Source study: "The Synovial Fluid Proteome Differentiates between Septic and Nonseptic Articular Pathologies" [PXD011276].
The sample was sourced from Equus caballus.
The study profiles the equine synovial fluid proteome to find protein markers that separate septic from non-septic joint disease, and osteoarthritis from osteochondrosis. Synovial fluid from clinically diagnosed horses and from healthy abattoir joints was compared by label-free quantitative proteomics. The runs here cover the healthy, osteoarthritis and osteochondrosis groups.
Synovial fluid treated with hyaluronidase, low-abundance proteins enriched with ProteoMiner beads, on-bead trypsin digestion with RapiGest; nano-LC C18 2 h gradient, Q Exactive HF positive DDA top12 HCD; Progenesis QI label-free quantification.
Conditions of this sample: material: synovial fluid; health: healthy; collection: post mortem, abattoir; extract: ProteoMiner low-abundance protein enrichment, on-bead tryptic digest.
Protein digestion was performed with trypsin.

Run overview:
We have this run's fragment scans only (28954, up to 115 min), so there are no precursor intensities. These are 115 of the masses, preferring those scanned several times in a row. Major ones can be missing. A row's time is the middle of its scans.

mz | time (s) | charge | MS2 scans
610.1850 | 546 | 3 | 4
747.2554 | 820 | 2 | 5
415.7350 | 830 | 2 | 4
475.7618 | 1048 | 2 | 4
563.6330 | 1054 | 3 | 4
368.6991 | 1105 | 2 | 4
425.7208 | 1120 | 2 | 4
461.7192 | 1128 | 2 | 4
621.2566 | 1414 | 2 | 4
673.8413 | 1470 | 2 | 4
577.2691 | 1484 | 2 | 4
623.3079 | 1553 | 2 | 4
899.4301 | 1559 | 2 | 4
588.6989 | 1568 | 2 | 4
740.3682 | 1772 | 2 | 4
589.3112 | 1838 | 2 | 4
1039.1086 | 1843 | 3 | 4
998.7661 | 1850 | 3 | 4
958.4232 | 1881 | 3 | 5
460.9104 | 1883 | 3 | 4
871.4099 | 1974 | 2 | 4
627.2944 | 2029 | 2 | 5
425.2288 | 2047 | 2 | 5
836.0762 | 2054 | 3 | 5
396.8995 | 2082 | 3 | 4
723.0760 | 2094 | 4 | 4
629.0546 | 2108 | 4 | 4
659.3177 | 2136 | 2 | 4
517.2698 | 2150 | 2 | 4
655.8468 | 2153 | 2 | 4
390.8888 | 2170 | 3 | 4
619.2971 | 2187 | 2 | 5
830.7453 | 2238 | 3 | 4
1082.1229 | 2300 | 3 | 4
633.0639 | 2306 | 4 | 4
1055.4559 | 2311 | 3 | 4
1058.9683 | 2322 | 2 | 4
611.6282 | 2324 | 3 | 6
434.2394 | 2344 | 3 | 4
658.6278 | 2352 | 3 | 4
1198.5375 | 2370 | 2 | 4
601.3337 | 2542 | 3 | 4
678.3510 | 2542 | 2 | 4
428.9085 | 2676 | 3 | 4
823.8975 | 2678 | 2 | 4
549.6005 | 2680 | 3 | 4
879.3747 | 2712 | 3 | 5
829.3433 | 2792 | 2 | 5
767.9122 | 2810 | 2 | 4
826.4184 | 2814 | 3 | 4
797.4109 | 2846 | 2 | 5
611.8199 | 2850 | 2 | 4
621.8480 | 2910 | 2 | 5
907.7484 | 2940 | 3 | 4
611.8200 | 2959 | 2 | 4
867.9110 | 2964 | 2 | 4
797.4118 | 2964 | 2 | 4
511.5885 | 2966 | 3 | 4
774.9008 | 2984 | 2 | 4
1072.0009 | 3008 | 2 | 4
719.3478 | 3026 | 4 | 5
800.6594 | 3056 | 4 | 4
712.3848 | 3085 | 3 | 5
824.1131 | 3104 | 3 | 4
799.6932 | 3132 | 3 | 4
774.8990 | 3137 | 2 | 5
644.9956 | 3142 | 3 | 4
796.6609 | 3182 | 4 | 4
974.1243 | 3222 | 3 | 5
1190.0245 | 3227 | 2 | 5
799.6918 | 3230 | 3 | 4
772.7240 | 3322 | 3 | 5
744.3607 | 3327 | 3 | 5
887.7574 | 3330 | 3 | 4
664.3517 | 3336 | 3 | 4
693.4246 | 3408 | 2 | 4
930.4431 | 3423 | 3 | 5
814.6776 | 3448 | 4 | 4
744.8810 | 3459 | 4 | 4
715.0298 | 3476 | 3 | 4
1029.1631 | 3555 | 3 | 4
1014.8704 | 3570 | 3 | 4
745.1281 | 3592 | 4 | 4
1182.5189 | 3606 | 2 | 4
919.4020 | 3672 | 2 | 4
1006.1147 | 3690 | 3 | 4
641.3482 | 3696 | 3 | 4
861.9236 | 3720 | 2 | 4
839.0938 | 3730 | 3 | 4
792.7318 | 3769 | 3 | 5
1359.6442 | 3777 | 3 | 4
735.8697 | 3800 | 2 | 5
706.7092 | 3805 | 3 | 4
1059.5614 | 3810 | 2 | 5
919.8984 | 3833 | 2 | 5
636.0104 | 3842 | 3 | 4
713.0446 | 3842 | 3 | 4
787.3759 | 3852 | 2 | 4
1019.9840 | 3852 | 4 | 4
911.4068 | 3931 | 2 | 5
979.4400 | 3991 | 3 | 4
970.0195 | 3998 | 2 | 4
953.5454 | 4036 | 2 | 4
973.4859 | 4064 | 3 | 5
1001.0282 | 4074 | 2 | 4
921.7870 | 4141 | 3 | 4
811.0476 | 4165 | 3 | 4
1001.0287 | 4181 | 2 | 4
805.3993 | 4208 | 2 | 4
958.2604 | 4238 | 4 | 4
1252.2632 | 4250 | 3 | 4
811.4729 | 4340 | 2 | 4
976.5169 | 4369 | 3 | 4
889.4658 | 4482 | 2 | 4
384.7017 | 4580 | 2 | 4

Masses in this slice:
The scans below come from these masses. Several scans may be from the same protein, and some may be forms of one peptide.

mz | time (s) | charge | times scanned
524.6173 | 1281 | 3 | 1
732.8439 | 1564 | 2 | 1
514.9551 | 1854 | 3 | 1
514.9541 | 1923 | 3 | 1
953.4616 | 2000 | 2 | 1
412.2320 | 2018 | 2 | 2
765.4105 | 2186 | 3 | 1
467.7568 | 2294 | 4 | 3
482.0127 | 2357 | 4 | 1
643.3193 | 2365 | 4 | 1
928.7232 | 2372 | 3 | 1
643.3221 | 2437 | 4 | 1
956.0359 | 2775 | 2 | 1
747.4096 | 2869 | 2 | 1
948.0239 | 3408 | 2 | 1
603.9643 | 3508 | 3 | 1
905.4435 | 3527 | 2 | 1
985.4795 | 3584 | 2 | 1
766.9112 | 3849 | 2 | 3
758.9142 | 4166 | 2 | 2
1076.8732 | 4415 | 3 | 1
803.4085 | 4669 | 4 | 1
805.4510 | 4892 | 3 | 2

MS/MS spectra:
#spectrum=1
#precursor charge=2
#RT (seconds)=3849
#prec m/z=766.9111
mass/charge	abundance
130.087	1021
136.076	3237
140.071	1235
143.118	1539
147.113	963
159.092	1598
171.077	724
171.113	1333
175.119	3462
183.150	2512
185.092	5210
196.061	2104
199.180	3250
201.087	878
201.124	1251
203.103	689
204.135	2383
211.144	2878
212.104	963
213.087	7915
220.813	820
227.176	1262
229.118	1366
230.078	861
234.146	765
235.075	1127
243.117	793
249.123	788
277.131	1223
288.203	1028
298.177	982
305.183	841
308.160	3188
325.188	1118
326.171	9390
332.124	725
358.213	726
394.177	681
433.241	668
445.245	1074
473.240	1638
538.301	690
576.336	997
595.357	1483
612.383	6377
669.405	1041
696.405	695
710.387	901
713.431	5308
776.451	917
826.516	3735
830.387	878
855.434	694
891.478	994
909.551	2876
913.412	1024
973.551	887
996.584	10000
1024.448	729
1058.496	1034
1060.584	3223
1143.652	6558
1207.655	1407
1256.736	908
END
Top hit: DPLFSM[Oxidation]ITPNILR
Posterior probability: 0.99
Alternatives: none
From: Complement C3 (C3, A0A9L0RG95)
Peak annotations: y1+ (175.119); internal PL-CO (183.150); a2+ (185.092); internal IL-CO (199.180); internal PL (211.144); internal PN (212.104); b2+ (213.087); internal IL (227.176); internal SM[Oxidation] (235.075); y2+ (288.203); a3+ (298.177); b3-H2O+ (308.160); internal PNI (325.188); b3+ (326.171); internal PLF (358.213); a4+ (445.245); b4+ (473.240); y5-NH3+ (595.357); y5+ (612.383); y6-NH3+ (696.405); y6+ (713.431); y7+ (826.516); y8-CH4SO+ (909.551); y8+ (973.551); y9-CH4SO+ (996.584); y9+ (1060.584); y10-CH4SO+ (1143.652); y10+ (1207.655); y11-CH4SO+ (1256.736)

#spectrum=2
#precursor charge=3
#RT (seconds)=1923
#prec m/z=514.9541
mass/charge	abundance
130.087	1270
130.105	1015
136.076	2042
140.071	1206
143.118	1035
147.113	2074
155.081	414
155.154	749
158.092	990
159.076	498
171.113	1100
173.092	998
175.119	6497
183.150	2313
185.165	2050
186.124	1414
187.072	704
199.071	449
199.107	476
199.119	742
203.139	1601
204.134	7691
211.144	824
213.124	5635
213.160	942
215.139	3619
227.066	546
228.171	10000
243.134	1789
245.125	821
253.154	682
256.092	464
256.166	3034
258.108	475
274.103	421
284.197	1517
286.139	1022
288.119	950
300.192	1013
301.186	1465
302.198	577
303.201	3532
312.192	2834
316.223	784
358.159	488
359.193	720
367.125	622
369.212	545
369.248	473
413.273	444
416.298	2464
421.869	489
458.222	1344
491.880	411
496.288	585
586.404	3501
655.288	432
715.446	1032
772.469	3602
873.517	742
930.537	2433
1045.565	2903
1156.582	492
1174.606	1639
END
Top hit: [Carbamidomethyl]-VVIEDGTGEAVLKR
Posterior probability: 0.70
Alternatives: anything else [0.30]
From: Complement C3 (C3, A0A9L0RG95), if the peptide is right
Peak annotations: y1-NH3+ (158.092); y1+ (175.119); a2+ (228.171); internal DGT-H2O (256.092); b2+ (256.166); internal GEA (258.108); internal DGT (274.103); internal AVL (284.197); internal TGE (288.119); internal IED (358.159); b3+ (369.248); y3+ (416.298); y5+ (586.404); y6+ (715.446); y7+ (772.469); y8+ (873.517); y9+ (930.537); y10+ (1045.565); y11+ (1174.606)

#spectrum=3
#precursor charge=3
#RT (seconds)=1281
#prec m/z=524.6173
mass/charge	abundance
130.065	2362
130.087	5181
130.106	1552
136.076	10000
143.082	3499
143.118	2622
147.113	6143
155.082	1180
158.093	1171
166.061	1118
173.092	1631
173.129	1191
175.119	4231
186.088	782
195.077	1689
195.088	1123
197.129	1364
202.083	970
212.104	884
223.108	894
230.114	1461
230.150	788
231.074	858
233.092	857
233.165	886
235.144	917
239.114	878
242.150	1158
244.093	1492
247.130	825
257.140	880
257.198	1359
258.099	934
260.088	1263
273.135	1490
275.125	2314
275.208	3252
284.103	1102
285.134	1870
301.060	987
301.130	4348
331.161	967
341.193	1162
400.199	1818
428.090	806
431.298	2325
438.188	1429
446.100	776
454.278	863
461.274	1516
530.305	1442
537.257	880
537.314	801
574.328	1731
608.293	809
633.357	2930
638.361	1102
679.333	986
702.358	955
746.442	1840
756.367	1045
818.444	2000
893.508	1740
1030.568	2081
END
Top hit: AAVYHHFISDGVKK
Posterior probability: 0.99
Alternatives: none
From: a variant or close relative of Complement C3 (C3, A0A9L0RG95)
Peak annotations: y1-NH3+ (130.087); Y immonium (136.076); b2+ (143.082); y1+ (147.113); b3+ (242.150); y2-H2O+ (257.198); internal SDG (260.088); y2+ (275.208); b6-H2O++ (331.161); internal VYH (400.199); y4+ (431.298); internal YHH (438.188); internal VYHH (537.257); y6+ (633.357); b6+ (679.333); y7+ (746.442); y8+ (893.508); y9+ (1030.568)

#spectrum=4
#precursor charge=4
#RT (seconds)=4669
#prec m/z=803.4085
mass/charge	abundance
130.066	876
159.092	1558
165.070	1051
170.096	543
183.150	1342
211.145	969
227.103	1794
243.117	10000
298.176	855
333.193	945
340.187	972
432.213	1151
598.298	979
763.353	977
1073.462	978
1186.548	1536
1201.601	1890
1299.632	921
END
Top hit: DSLSSHNQFGILPLSWNIPELVNMGQWK
Posterior probability: 0.60
Alternatives: anything else [0.40]
From: Complement C3 (C3, A0A9L0RG95), if the peptide is right
Peak annotations: W immonium (159.092); internal PLS (298.176); y2+ (333.193); internal IPE (340.187); internal PLSWN (598.298); y6+ (763.353); b10+ (1073.462); b11+ (1186.548); y10+ (1201.601); b12+ (1299.632)

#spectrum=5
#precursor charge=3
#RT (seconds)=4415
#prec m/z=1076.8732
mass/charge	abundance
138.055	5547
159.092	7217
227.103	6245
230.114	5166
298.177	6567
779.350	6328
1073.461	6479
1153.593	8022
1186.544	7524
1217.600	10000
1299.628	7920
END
Top hit: DSLSSHNQFGILPLSWNIPELVNM[Oxidation]GQWK with an M+2 precursor
Posterior probability: 0.40
Alternatives: DSLSSHNQFGILPLSWNIPELVNMGQW[Oxidation]K with an M+2 precursor [0.15]; anything else [0.45]
The peaks do not settle the modification site.
From: Complement C3 (C3, A0A9L0RG95), if the peptide is right
Peak annotations (top candidate): W immonium (159.092); internal PE (227.103); internal PLS (298.177); y6+ (779.350); b10+ (1073.461); y10-CH4SO+ (1153.593); b11+ (1186.544); y10+ (1217.600); b12+ (1299.628)

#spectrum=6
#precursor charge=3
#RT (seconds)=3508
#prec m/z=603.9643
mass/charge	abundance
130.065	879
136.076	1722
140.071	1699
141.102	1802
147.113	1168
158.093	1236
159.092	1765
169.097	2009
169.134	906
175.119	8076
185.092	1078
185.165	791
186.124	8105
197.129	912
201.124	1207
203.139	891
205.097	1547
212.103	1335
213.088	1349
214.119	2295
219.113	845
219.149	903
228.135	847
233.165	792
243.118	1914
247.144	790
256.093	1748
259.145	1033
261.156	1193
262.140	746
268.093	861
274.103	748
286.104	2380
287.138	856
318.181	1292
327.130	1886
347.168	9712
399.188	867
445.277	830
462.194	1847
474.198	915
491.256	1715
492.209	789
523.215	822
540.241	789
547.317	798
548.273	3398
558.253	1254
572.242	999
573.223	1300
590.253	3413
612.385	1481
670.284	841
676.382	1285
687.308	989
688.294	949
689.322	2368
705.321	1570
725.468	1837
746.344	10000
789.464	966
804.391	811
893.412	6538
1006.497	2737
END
Top hit: NVDGTAFVIFGVQDGDR
Posterior probability: 0.99
Alternatives: none
From: Complement C3 (C3, A0A9L0RG95)
Peak annotations: y1-NH3+ (158.093); y1+ (175.119); a2+ (186.124); internal FG (205.097); b2+ (214.119); internal AF (219.113); internal FV-CO (219.149); internal VQ (228.135); internal FV (247.144); internal DGT-H2O (256.093); internal DGT (274.103); internal AFV (318.181); y3+ (347.168); y4+ (462.194); b6-H2O+ (540.241); b6+ (558.253); y5-H2O+ (572.242); y5-NH3+ (573.223); y5+ (590.253); b7-H2O+ (687.308); b7-NH3+ (688.294); y6+ (689.322); b7+ (705.321); y7+ (746.344); b8+ (804.391); y8+ (893.412); y9+ (1006.497)

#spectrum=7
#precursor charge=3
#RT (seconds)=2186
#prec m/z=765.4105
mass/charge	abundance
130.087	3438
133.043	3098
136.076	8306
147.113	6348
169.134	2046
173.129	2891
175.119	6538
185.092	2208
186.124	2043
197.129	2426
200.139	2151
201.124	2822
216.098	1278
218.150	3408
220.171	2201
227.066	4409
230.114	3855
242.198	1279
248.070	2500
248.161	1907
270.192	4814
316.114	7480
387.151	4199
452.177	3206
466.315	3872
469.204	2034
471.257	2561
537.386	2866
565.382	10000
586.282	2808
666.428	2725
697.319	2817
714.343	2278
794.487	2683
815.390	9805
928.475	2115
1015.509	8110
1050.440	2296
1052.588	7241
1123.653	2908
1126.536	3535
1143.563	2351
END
Top hit: RIPVVTQGSNVQSLTQDD[Dehydrated]GVAK
Posterior probability: 0.80
Alternatives: RIPVVTQGSNVQSLTQD[Dehydrated]DGVAK [0.05]; anything else [0.15]
The peaks do not settle the modification site.
From: Complement C3 (C3, A0A9L0RG95)
Peak annotations (top candidate): y1-NH3+ (130.087); y1+ (147.113); internal PV-CO (169.134); b3-H2O++ (175.119); internal PV (197.129); y2-H2O+ (200.139); y2-NH3+ (201.124); internal QS (216.098); y2+ (218.150); internal TQ (230.114); a2+ (242.198); b2+ (270.192); b4+ (466.315); y5+ (471.257); a5+ (537.386); b5+ (565.382); y6+ (586.282); b6+ (666.428); y7-NH3+ (697.319); y7+ (714.343); b7+ (794.487); y8+ (815.390); y9+ (928.475); y10+ (1015.509); b10+ (1052.588); y11-NH3+ (1126.536); y11+ (1143.563)

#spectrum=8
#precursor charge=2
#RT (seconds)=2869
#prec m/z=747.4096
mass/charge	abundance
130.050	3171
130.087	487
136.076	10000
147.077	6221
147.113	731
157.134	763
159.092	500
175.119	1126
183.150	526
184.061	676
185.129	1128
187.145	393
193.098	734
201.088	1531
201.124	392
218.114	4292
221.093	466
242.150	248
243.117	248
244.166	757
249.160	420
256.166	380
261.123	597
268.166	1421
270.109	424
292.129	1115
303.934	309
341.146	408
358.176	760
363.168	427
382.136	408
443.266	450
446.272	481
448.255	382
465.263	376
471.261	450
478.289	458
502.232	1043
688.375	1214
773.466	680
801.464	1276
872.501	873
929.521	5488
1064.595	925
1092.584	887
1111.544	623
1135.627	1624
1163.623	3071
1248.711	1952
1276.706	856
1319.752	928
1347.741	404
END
Top hit: RPYTVAIAGYALAQ
Posterior probability: 0.99
Alternatives: none
From: a variant or close relative of Complement C3 (C3, A0A9L0RG95)
Peak annotations: y1-NH3+ (130.050); Y immonium (136.076); y1+ (147.077); internal AI-CO (157.134); internal AI (185.129); internal GY-CO (193.098); y2-NH3+ (201.088); internal TV (201.124); y2+ (218.114); internal GY (221.093); internal IAG (242.150); internal AIA (256.166); internal PY (261.123); internal AGY (292.129); internal AGYA (363.168); b9++ (465.263); b6+ (688.375); a7+ (773.466); b7+ (801.464); b8+ (872.501); b9+ (929.521); a10+ (1064.595); b10+ (1092.584); a11+ (1135.627); b11+ (1163.623); a12+ (1248.711); b12+ (1276.706); a13+ (1319.752); b13+ (1347.741)

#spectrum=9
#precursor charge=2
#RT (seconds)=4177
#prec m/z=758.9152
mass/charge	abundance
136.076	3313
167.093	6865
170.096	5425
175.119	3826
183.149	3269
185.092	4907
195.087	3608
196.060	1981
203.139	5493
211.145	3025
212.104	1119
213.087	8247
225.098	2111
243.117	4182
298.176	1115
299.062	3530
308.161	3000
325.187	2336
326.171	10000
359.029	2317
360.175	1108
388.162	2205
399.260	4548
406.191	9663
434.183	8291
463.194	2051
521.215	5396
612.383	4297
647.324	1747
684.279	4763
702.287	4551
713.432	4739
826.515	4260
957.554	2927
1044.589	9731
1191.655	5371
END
Relative to scan 1, this peptide measures about 15.99 Da lighter. Recurring here: that scan's b2+, b3+, y1+, y5+, y6+ and y7+. Shifted by that mass: that scan's y8+ to 957.554, y9+ to 1044.589, y10+ to 1191.655.
Top hit: DPLFSMITPNILR
Posterior probability: 0.99
Alternatives: none
From: Complement C3 (C3, A0A9L0RG95)
Peak annotations: y1+ (175.119); internal PL-CO (183.149); a2+ (185.092); internal PL (211.145); internal PN (212.104); b2+ (213.087); a3+ (298.176); b3-H2O+ (308.161); internal PNI (325.187); b3+ (326.171); y5+ (612.383); y6+ (713.432); y7+ (826.515); y8+ (957.554); y9+ (1044.589); y10+ (1191.655)

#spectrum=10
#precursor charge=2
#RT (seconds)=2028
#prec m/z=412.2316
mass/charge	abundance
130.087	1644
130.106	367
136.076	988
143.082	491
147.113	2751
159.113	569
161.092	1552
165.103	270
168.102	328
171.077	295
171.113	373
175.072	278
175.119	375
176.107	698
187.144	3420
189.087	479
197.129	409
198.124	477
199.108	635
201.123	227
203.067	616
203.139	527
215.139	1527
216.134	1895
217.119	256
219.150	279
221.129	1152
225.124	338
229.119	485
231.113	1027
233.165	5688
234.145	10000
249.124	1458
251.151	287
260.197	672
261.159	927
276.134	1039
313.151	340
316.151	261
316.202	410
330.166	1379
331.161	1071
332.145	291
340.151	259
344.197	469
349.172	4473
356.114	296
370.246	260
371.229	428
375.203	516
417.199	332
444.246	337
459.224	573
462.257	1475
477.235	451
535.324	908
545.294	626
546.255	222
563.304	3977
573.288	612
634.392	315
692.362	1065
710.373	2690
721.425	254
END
Top hit: IFTLDSK
Posterior probability: 0.99
Alternatives: none
From: Complement C3 (C3, A0A9L0RG95)
Peak annotations: y1-NH3+ (130.087); y1+ (147.113); internal DS-CO (175.072); internal TL-CO (187.144); internal TL-H2O (197.129); internal LD-CO (201.123); internal DS (203.067); internal TL (215.139); y2-H2O+ (216.134); y2-NH3+ (217.119); internal FT-CO (221.129); internal LD (229.119); internal FT-H2O (231.113); a2+ (233.165); y2+ (234.145); internal FT (249.124); b2+ (261.159); internal LDS (316.151); internal TLD (330.166); y3-H2O+ (331.161); y3-NH3+ (332.145); b3-H2O+ (344.197); y3+ (349.172); internal TLDS (417.199); y4-H2O+ (444.246); y4+ (462.257); internal FTLD (477.235); y5-H2O+ (545.294); y5+ (563.304); y6-H2O+ (692.362); y6+ (710.373)

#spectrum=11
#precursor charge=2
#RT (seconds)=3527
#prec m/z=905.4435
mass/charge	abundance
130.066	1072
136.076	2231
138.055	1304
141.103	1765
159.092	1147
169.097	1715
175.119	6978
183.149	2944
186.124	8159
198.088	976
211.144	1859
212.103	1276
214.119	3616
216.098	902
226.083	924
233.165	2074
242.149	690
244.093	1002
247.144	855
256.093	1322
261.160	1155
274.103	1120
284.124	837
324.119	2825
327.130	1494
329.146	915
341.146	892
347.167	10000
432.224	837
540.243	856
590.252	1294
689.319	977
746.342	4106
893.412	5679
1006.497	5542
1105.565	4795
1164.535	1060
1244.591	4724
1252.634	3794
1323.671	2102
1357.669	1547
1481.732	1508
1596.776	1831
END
Same neutral mass as scan 6, in a different charge state and at about the same time. The peaks in common include that scan's b2+, y1+, y3+, y5+, y6+, y7+, y8+ and y9+.
Top hit: NVDGTAFVIFGVQDGDR
Posterior probability: 0.99
Alternatives: none
From: Complement C3 (C3, A0A9L0RG95)
Peak annotations: y1+ (175.119); a2+ (186.124); b2+ (214.119); internal QD-CO (216.098); internal IF-CO (233.165); internal QD (244.093); internal FV (247.144); internal DGT-H2O (256.093); internal IF (261.160); internal DGT (274.103); b3+ (329.146); y3+ (347.167); internal FGVQ (432.224); b6-H2O+ (540.243); y5+ (590.252); y6+ (689.319); y7+ (746.342); y8+ (893.412); y9+ (1006.497); y10+ (1105.565); y11+ (1252.634); y12+ (1323.671); y14+ (1481.732); y15+ (1596.776)

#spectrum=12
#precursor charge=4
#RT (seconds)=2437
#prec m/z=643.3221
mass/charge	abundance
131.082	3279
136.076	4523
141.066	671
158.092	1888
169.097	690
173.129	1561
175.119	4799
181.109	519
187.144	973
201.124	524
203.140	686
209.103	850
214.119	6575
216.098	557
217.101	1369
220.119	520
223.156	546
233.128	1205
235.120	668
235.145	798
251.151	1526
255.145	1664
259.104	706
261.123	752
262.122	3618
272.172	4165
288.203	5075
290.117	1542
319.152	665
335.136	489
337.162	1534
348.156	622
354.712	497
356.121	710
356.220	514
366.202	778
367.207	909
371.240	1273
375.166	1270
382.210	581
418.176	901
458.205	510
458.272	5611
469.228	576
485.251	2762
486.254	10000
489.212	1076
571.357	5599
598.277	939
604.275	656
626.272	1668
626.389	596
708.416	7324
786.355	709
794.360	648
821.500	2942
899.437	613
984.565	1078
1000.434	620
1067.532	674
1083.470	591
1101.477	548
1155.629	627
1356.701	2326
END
Top hit: [Carbamidomethyl]-TMQAHPYNTLGGSGNYLHLSVPR
Posterior probability: 0.75
Alternatives: anything else [0.25]
From: Complement C3 (C3, A0A9L0RG95), if the peptide is right
Peak annotations: a1+ (131.082); Y immonium (136.076); y1-NH3+ (158.092); internal LS-CO (173.129); y1+ (175.119); internal AH-CO (181.109); internal LS (201.124); internal AH (209.103); internal NT (216.098); internal LH-CO (223.156); internal PY-CO (233.128); internal HP (235.120); internal LH (251.151); y2-NH3+ (255.145); internal SGN (259.104); internal PY (261.123); a2+ (262.122); y2+ (272.172); b2+ (290.117); internal GNY (335.136); internal QAH (337.162); y6++ (354.712); y3+ (371.240); internal PYN (375.166); b3+ (418.176); y4+ (458.272); b4+ (489.212); y5+ (571.357); a5+ (598.277); b5+ (626.272); y6+ (708.416); y7+ (821.500); y8+ (984.565); b8+ (1000.434); b9-H2O+ (1083.470); b9+ (1101.477); y10+ (1155.629); y13+ (1356.701)

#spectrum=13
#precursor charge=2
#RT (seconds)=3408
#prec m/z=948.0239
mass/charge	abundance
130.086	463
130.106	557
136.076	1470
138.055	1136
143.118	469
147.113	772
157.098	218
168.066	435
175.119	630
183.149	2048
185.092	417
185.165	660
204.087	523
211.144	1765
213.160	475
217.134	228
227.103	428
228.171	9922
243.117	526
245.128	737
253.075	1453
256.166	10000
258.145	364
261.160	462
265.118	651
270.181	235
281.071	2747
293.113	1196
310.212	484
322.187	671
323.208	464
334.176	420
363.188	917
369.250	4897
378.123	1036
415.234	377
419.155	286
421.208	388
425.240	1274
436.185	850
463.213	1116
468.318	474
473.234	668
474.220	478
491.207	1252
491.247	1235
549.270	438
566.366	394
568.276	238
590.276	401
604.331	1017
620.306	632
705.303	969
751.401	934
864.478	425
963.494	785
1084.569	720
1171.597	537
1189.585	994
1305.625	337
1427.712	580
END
Top hit: [Carbamidomethyl]-VVLVGAQSGYLFIQTDK
Posterior probability: 0.90
Alternatives: none
From: Complement C3 (C3, A0A9L0RG95)
Peak annotations: y1-NH3+ (130.086); Y immonium (136.076); y1+ (147.113); b1+ (157.098); internal VL-CO (185.165); internal VL (213.160); a2+ (228.171); b2+ (256.166); internal LF (261.160); internal LVG (270.181); internal GYL (334.176); y3+ (363.188); b3+ (369.250); internal SGYL (421.208); internal QSGY (436.185); b4+ (468.318); y4-H2O+ (473.234); y4-NH3+ (474.220); y4+ (491.247); y5+ (604.331); y6+ (751.401); y7+ (864.478); y9+ (1084.569); y10+ (1171.597); y13+ (1427.712)

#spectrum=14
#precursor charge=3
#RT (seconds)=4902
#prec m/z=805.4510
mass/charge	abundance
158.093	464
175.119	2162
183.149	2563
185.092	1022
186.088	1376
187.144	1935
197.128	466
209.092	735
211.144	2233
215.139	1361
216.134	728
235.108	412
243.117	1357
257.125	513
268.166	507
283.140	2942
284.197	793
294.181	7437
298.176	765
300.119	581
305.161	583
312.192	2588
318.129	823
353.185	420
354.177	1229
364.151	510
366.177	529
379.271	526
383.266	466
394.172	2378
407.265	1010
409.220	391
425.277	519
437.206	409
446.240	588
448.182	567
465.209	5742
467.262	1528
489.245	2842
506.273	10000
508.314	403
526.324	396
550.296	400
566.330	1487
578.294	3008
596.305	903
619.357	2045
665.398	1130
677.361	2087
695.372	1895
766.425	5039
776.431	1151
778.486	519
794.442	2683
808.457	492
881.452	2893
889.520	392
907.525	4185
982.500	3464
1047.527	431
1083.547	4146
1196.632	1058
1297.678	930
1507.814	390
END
Top hit: EPGQALVVLPLTITTDFIPSFR
Posterior probability: 0.99
Alternatives: none
From: Complement C3 (C3, A0A9L0RG95)
Peak annotations: y1-NH3+ (158.093); y1+ (175.119); internal LP-CO (183.149); internal PS (185.092); internal GQ (186.088); internal LT-CO (187.144); internal LT-H2O (197.128); b2-H2O+ (209.092); internal LP (211.144); internal LT (215.139); internal SF (235.108); internal GQA (257.125); internal PGQ (283.140); internal ALV (284.197); internal PLT-H2O (294.181); internal IPS (298.176); internal TTD-H2O (300.119); y2-NH3+ (305.161); internal PLT (312.192); internal TTD (318.129); internal PGQA (354.177); internal TDF (364.151); internal ALVV (383.266); b4-H2O+ (394.172); y3+ (409.220); internal LPLT (425.277); b5-H2O+ (465.209); internal PGQAL (467.262); y4-NH3+ (489.245); y4+ (506.273); internal PLTIT (526.324); internal PGQALV (566.330); b6-H2O+ (578.294); b6+ (596.305); y5+ (619.357); b7-H2O+ (677.361); b7+ (695.372); y6+ (766.425); b8-H2O+ (776.431); b8+ (794.442); y7+ (881.452); b9-H2O+ (889.520); b9+ (907.525); y8+ (982.500); y9+ (1083.547); y10+ (1196.632); y11+ (1297.678); y13+ (1507.814)

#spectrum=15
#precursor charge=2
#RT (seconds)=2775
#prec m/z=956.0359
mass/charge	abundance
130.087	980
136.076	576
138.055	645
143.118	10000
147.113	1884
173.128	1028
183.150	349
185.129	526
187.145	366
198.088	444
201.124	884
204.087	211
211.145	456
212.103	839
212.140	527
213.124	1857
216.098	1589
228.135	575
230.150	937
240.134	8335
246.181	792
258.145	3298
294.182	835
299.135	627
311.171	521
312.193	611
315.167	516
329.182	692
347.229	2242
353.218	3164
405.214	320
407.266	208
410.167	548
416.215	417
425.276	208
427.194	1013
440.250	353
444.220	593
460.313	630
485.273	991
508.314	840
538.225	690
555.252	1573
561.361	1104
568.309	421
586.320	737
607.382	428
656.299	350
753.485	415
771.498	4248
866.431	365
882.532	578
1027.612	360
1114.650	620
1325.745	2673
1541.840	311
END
Top hit: [Carbamidomethyl]-LSINTPNSQQPLTITVK
Posterior probability: 0.75
Alternatives: anything else [0.25]
From: Complement C3 (C3, A0A9L0RG95), if the peptide is right
Peak annotations: y1-NH3+ (130.087); a1+ (143.118); y1+ (147.113); internal SI-CO (173.128); internal PL-CO (183.150); internal NT-H2O (198.088); internal SI (201.124); internal PL (211.145); internal PN (212.103); internal NT (216.098); internal IN (228.135); a2+ (230.150); b2-H2O+ (240.134); y2+ (246.181); b2+ (258.145); internal PLT-H2O (294.182); internal PNS (299.135); internal INT-H2O (311.171); internal PLT (312.193); internal SIN (315.167); internal INT (329.182); y3+ (347.229); b3-H2O+ (353.218); internal SINT (416.215); internal PLTI (425.276); internal NTPN (427.194); internal QPLT (440.250); y4+ (460.313); b4+ (485.273); internal PNSQQ (555.252); y5+ (561.361); b5-H2O+ (568.309); b5+ (586.320); y7-H2O+ (753.485); y7+ (771.498); b8-H2O+ (866.431); y8-NH3+ (882.532); y9+ (1027.612); y10+ (1114.650); y12+ (1325.745)

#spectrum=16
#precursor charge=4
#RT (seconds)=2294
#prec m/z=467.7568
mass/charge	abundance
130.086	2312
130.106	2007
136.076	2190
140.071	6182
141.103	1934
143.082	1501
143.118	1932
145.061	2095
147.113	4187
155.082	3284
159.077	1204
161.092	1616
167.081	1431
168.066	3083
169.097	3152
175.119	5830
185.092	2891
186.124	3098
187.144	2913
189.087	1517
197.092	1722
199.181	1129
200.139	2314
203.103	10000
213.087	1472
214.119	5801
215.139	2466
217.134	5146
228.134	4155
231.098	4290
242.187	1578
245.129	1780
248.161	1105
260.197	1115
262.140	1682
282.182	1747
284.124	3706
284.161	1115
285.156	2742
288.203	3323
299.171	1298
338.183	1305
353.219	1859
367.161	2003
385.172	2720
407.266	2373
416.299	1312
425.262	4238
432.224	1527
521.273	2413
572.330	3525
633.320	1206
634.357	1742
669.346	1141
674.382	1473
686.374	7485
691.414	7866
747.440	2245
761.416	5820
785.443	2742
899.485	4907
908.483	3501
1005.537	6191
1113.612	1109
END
Top hit: TELKPGETLNVNFHLR
Posterior probability: 0.99
Alternatives: none
From: Complement C3 (C3, A0A9L0RG95)
Peak annotations: y1+ (175.119); a2+ (203.103); b2-H2O+ (213.087); b2+ (231.098); internal PGE (284.124); y2+ (288.203); internal PGET (385.172); y3+ (425.262); y4+ (572.330); y5-NH3+ (669.346); y5+ (686.374); y6+ (785.443); y7+ (899.485); y9+ (1113.612)

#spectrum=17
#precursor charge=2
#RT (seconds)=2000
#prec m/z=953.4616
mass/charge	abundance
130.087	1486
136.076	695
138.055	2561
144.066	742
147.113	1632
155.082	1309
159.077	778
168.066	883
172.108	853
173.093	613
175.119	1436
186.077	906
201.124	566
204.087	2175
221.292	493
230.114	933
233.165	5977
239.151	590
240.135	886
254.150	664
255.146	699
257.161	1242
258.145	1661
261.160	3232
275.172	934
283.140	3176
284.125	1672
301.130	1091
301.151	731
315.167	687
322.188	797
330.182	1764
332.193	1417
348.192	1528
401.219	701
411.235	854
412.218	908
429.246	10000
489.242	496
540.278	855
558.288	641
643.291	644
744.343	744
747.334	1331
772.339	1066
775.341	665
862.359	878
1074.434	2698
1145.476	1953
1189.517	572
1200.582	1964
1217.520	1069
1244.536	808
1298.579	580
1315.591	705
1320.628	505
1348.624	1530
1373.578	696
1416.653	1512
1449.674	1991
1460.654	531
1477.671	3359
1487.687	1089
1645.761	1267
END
Top hit: FLSAATDGNRWEEPGQK
Posterior probability: 0.99
Alternatives: none
From: a variant or close relative of Complement C3 (C3, A0A9L0RG95)
Peak annotations: y1-NH3+ (130.087); y1+ (147.113); internal PG (155.082); internal SA (159.077); internal AT (173.093); internal LS (201.124); internal SAA (230.114); a2+ (233.165); y2-H2O+ (257.161); y2-NH3+ (258.145); b2+ (261.160); y2+ (275.172); internal PGQ (283.140); internal EPG (284.125); y3-NH3+ (315.167); b3-H2O+ (330.182); y3+ (332.193); b3+ (348.192); b4-H2O+ (401.219); y4-H2O+ (411.235); y4-NH3+ (412.218); y4+ (429.246); y5-H2O+ (540.278); y5+ (558.288); y13++ (744.343); y10+ (1200.582); y11-NH3+ (1298.579); a12+ (1320.628); b12+ (1348.624); y12+ (1416.653); a13+ (1449.674); b13-NH3+ (1460.654); b13+ (1477.671); y13+ (1487.687); y15+ (1645.761)

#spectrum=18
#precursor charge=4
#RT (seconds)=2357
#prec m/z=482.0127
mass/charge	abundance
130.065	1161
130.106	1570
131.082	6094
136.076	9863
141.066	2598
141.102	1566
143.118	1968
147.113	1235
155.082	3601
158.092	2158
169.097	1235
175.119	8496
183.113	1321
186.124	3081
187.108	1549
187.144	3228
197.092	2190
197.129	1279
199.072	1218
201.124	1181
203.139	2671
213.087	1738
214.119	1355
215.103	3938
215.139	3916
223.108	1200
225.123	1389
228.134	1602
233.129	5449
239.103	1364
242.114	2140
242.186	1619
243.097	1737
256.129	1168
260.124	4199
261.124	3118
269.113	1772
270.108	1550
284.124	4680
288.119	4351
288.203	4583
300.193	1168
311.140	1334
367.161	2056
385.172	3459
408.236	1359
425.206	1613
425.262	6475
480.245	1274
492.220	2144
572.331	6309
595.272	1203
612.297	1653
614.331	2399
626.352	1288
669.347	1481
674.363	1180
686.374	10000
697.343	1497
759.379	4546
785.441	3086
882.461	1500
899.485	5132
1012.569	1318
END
Against scan 16, the neutral mass is about 57.02 Da heavier. Recurring here: that scan's y1+, y2+, y3+, y4+, y5+, y6+ and y7+. Moved by the same mass: that scan's b2+ to 288.119.
Top hit: [Carbamidomethyl]-TELKPGETLNVNFHLR
Posterior probability: 0.70
Alternatives: anything else [0.30]
From: Complement C3 (C3, A0A9L0RG95), if the peptide is right
Peak annotations: a1+ (131.082); y1-NH3+ (158.092); y1+ (175.119); a2+ (260.124); b2-H2O+ (270.108); internal PGE (284.124); b2+ (288.119); y2+ (288.203); internal PGET (385.172); y3-NH3+ (408.236); y3+ (425.262); y4+ (572.331); internal PGETLN (612.297); b5+ (626.352); y5-NH3+ (669.347); y5+ (686.374); y6+ (785.441); y7-NH3+ (882.461); y7+ (899.485); y8+ (1012.569)

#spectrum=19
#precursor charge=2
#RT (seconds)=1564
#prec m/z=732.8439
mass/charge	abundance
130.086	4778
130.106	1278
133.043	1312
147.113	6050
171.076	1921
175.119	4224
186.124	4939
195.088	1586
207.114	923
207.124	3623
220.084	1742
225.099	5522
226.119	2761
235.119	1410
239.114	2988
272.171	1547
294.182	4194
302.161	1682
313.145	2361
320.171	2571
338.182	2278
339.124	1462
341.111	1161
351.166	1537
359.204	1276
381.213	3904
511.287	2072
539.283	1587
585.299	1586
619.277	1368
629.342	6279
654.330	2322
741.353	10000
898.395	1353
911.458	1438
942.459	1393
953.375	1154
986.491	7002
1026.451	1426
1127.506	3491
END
Top hit: ISHTQEDC[Carbamidomethyl]LSFK
Posterior probability: 0.99
Alternatives: none
From: a variant or close relative of Complement C3 (C3, A0A9L0RG95)
Peak annotations: y1-NH3+ (130.086); C(cam) immonium (133.043); y1+ (147.113); y2+ (294.182); b3-H2O+ (320.171); b3+ (338.182); y3+ (381.213); y5+ (654.330); y7+ (898.395); b8-H2O+ (953.375); y8+ (1026.451); y9+ (1127.506)

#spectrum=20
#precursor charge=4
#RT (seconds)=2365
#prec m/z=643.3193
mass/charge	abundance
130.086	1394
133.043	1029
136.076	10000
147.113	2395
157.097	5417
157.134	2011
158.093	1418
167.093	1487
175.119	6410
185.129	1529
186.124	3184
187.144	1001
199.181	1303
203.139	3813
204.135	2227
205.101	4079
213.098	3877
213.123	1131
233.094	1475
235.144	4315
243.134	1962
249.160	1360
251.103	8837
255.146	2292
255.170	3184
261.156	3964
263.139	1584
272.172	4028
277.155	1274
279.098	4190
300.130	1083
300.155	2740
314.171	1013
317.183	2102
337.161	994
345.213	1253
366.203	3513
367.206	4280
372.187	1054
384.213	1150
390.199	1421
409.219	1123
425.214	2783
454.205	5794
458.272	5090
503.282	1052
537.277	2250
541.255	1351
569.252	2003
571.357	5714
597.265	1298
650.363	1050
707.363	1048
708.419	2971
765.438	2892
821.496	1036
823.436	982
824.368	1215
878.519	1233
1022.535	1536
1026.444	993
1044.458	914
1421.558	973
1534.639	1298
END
Top hit: TMQAHPYNTLGGSGNYLH[Carbamidomethyl]LSVPR
Posterior probability: 0.70
Alternatives: anything else [0.30]
From: Complement C3 (C3, A0A9L0RG95), if the peptide is right
Peak annotations: Y immonium (136.076); y1-NH3+ (158.093); y1+ (175.119); y3++ (186.124); a2+ (205.101); b2+ (233.094); y2-NH3+ (255.146); y2+ (272.172); internal QAH (337.161); y4+ (458.272); a5+ (541.255); b5+ (569.252); y5+ (571.357); y13++ (707.363); y6+ (765.438); y7+ (878.519); b9-H2O+ (1026.444); b9+ (1044.458)

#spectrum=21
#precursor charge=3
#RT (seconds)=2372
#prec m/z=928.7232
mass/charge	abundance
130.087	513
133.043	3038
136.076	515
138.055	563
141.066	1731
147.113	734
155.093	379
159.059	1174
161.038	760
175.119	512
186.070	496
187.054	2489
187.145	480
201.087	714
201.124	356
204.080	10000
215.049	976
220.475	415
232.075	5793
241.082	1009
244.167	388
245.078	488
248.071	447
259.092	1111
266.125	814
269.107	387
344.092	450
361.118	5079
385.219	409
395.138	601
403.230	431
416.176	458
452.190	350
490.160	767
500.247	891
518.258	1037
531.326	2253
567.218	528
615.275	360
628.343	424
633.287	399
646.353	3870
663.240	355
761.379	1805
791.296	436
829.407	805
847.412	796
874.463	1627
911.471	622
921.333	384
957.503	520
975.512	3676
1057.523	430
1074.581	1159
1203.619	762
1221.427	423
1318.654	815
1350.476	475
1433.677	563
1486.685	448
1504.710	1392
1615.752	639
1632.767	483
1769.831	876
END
Top hit: C[Carbamidomethyl]AEESC[Carbamidomethyl]FMHQADDEVTLDDRLDK
Posterior probability: 0.99
Alternatives: none
From: a variant or close relative of Complement C3 (C3, A0A9L0RG95)
Peak annotations: y1-NH3+ (130.087); a1+ (133.043); y1+ (147.113); internal AE (201.087); internal VT (201.124); a2+ (204.080); b2+ (232.075); internal EE-H2O (241.082); internal DE (245.078); internal SC[Carbamidomethyl] (248.071); internal EE (259.092); internal HQ (266.125); internal MH (269.107); b3+ (361.118); internal DRL (385.219); internal SC[Carbamidomethyl]F (395.138); internal FMH (416.176); internal HQAD (452.190); b4+ (490.160); internal LDDR (500.247); y4+ (531.326); y5-H2O+ (628.343); y5+ (646.353); y6+ (761.379); y7+ (874.463); y8-H2O+ (957.503); y8+ (975.512); y9+ (1074.581); y10+ (1203.619); y11+ (1318.654); y12+ (1433.677); y13+ (1504.710); y14-NH3+ (1615.752); y14+ (1632.767); y15+ (1769.831)

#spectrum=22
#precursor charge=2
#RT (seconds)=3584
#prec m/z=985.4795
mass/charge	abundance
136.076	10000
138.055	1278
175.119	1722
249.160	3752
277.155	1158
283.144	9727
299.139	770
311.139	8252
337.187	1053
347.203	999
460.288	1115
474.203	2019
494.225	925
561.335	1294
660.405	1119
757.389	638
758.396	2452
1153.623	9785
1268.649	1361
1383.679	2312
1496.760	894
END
Top hit: FYYIDDPN[Ammonia-loss]GLEVTITAR
Posterior probability: 0.70
Alternatives: anything else [0.30]
From: Complement C3 (C3, A0A9L0RG95), if the peptide is right
Peak annotations: Y immonium (136.076); y1+ (175.119); internal YI-CO (249.160); internal YI (277.155); a2+ (283.144); b2+ (311.139); y3+ (347.203); y4+ (460.288); b3+ (474.203); internal PN[Ammonia-loss]GLE (494.225); y5+ (561.335); y6+ (660.405); y11+ (1153.623); y12+ (1268.649); y13+ (1383.679); y14+ (1496.760)

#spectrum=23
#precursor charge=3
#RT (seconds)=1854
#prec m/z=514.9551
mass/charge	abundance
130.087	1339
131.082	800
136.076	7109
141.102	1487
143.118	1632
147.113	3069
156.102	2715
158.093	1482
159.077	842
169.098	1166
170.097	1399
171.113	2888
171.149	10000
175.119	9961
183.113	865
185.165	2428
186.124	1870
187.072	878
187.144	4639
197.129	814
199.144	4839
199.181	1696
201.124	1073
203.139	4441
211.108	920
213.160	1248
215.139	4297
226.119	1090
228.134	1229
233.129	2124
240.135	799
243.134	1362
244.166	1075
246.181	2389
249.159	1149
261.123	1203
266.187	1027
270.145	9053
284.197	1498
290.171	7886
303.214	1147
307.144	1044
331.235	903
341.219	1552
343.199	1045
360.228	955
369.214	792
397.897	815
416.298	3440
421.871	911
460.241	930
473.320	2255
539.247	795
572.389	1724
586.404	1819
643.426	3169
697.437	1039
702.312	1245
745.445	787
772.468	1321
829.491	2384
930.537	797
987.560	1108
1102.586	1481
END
Top hit: VVIEDGTGEAVLK[Carbamidomethyl]R
Posterior probability: 0.35
Alternatives: VVIEDGTGE[Carbamidomethyl]AVLKR [0.10]; anything else [0.55]
The peaks do not settle the modification site.
From: Complement C3 (C3, A0A9L0RG95), if the peptide is right
Peak annotations (top candidate): y1-NH3+ (158.093); a2+ (171.149); y1+ (175.119); b2+ (199.144); internal AVL (284.197); y3+ (473.320); y4+ (572.389); y5+ (643.426); y6+ (772.468); y7+ (829.491); y8+ (930.537); y9+ (987.560); y10+ (1102.586)

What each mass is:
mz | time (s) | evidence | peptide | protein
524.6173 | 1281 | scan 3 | AAVYHHFISDGVKK | a variant or close relative of Complement C3 (A0A9L0RG95)
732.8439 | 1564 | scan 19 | ISHTQEDC[Carbamidomethyl]LSFK | a variant or close relative of Complement C3 (A0A9L0RG95)
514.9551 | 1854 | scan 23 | VVIEDGTGEAVLK[Carbamidomethyl]R (only a guess) | Complement C3 (A0A9L0RG95), if the peptide is right
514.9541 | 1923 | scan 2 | [Carbamidomethyl]-VVIEDGTGEAVLKR (uncertain) | Complement C3 (A0A9L0RG95), if the peptide is right
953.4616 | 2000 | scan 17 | FLSAATDGNRWEEPGQK | a variant or close relative of Complement C3 (A0A9L0RG95)
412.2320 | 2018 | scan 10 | IFTLDSK | Complement C3 (A0A9L0RG95)
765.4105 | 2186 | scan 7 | RIPVVTQGSNVQSLTQDD[Dehydrated]GVAK (site uncertain) | Complement C3 (A0A9L0RG95)
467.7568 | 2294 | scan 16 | TELKPGETLNVNFHLR | Complement C3 (A0A9L0RG95)
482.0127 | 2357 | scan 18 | [Carbamidomethyl]-TELKPGETLNVNFHLR (uncertain) | Complement C3 (A0A9L0RG95), if the peptide is right
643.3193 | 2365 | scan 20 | TMQAHPYNTLGGSGNYLH[Carbamidomethyl]LSVPR (uncertain) | Complement C3 (A0A9L0RG95), if the peptide is right
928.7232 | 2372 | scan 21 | C[Carbamidomethyl]AEESC[Carbamidomethyl]FMHQADDEVTLDDRLDK | a variant or close relative of Complement C3 (A0A9L0RG95)
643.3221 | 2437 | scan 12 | [Carbamidomethyl]-TMQAHPYNTLGGSGNYLHLSVPR (uncertain) | Complement C3 (A0A9L0RG95), if the peptide is right
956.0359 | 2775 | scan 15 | [Carbamidomethyl]-LSINTPNSQQPLTITVK (uncertain) | Complement C3 (A0A9L0RG95), if the peptide is right
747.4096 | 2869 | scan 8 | RPYTVAIAGYALAQ | a variant or close relative of Complement C3 (A0A9L0RG95)
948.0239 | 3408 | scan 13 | [Carbamidomethyl]-VVLVGAQSGYLFIQTDK | Complement C3 (A0A9L0RG95)
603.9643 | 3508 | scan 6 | NVDGTAFVIFGVQDGDR | Complement C3 (A0A9L0RG95)
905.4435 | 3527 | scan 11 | NVDGTAFVIFGVQDGDR | Complement C3 (A0A9L0RG95)
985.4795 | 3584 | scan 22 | FYYIDDPN[Ammonia-loss]GLEVTITAR (uncertain) | Complement C3 (A0A9L0RG95), if the peptide is right
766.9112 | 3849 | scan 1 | DPLFSM[Oxidation]ITPNILR | Complement C3 (A0A9L0RG95)
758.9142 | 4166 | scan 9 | DPLFSMITPNILR | Complement C3 (A0A9L0RG95)
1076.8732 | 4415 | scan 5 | DSLSSHNQFGILPLSWNIPELVNM[Oxidation]GQWK with an M+2 precursor (only a guess) | Complement C3 (A0A9L0RG95), if the peptide is right
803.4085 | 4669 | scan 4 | DSLSSHNQFGILPLSWNIPELVNMGQWK (uncertain) | Complement C3 (A0A9L0RG95), if the peptide is right
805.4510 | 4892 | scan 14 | EPGQALVVLPLTITTDFIPSFR | Complement C3 (A0A9L0RG95)

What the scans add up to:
- Scans 1, 3, 6, 7, 8, 9, 10, 11, 13, 14, 16, 17, 19 and 21: 12 peptides of Complement C3 (C3, A0A9L0RG95) or of its close relatives. Scans 2, 4, 5, 12, 15, 18, 20, 22 and 23 may belong here too.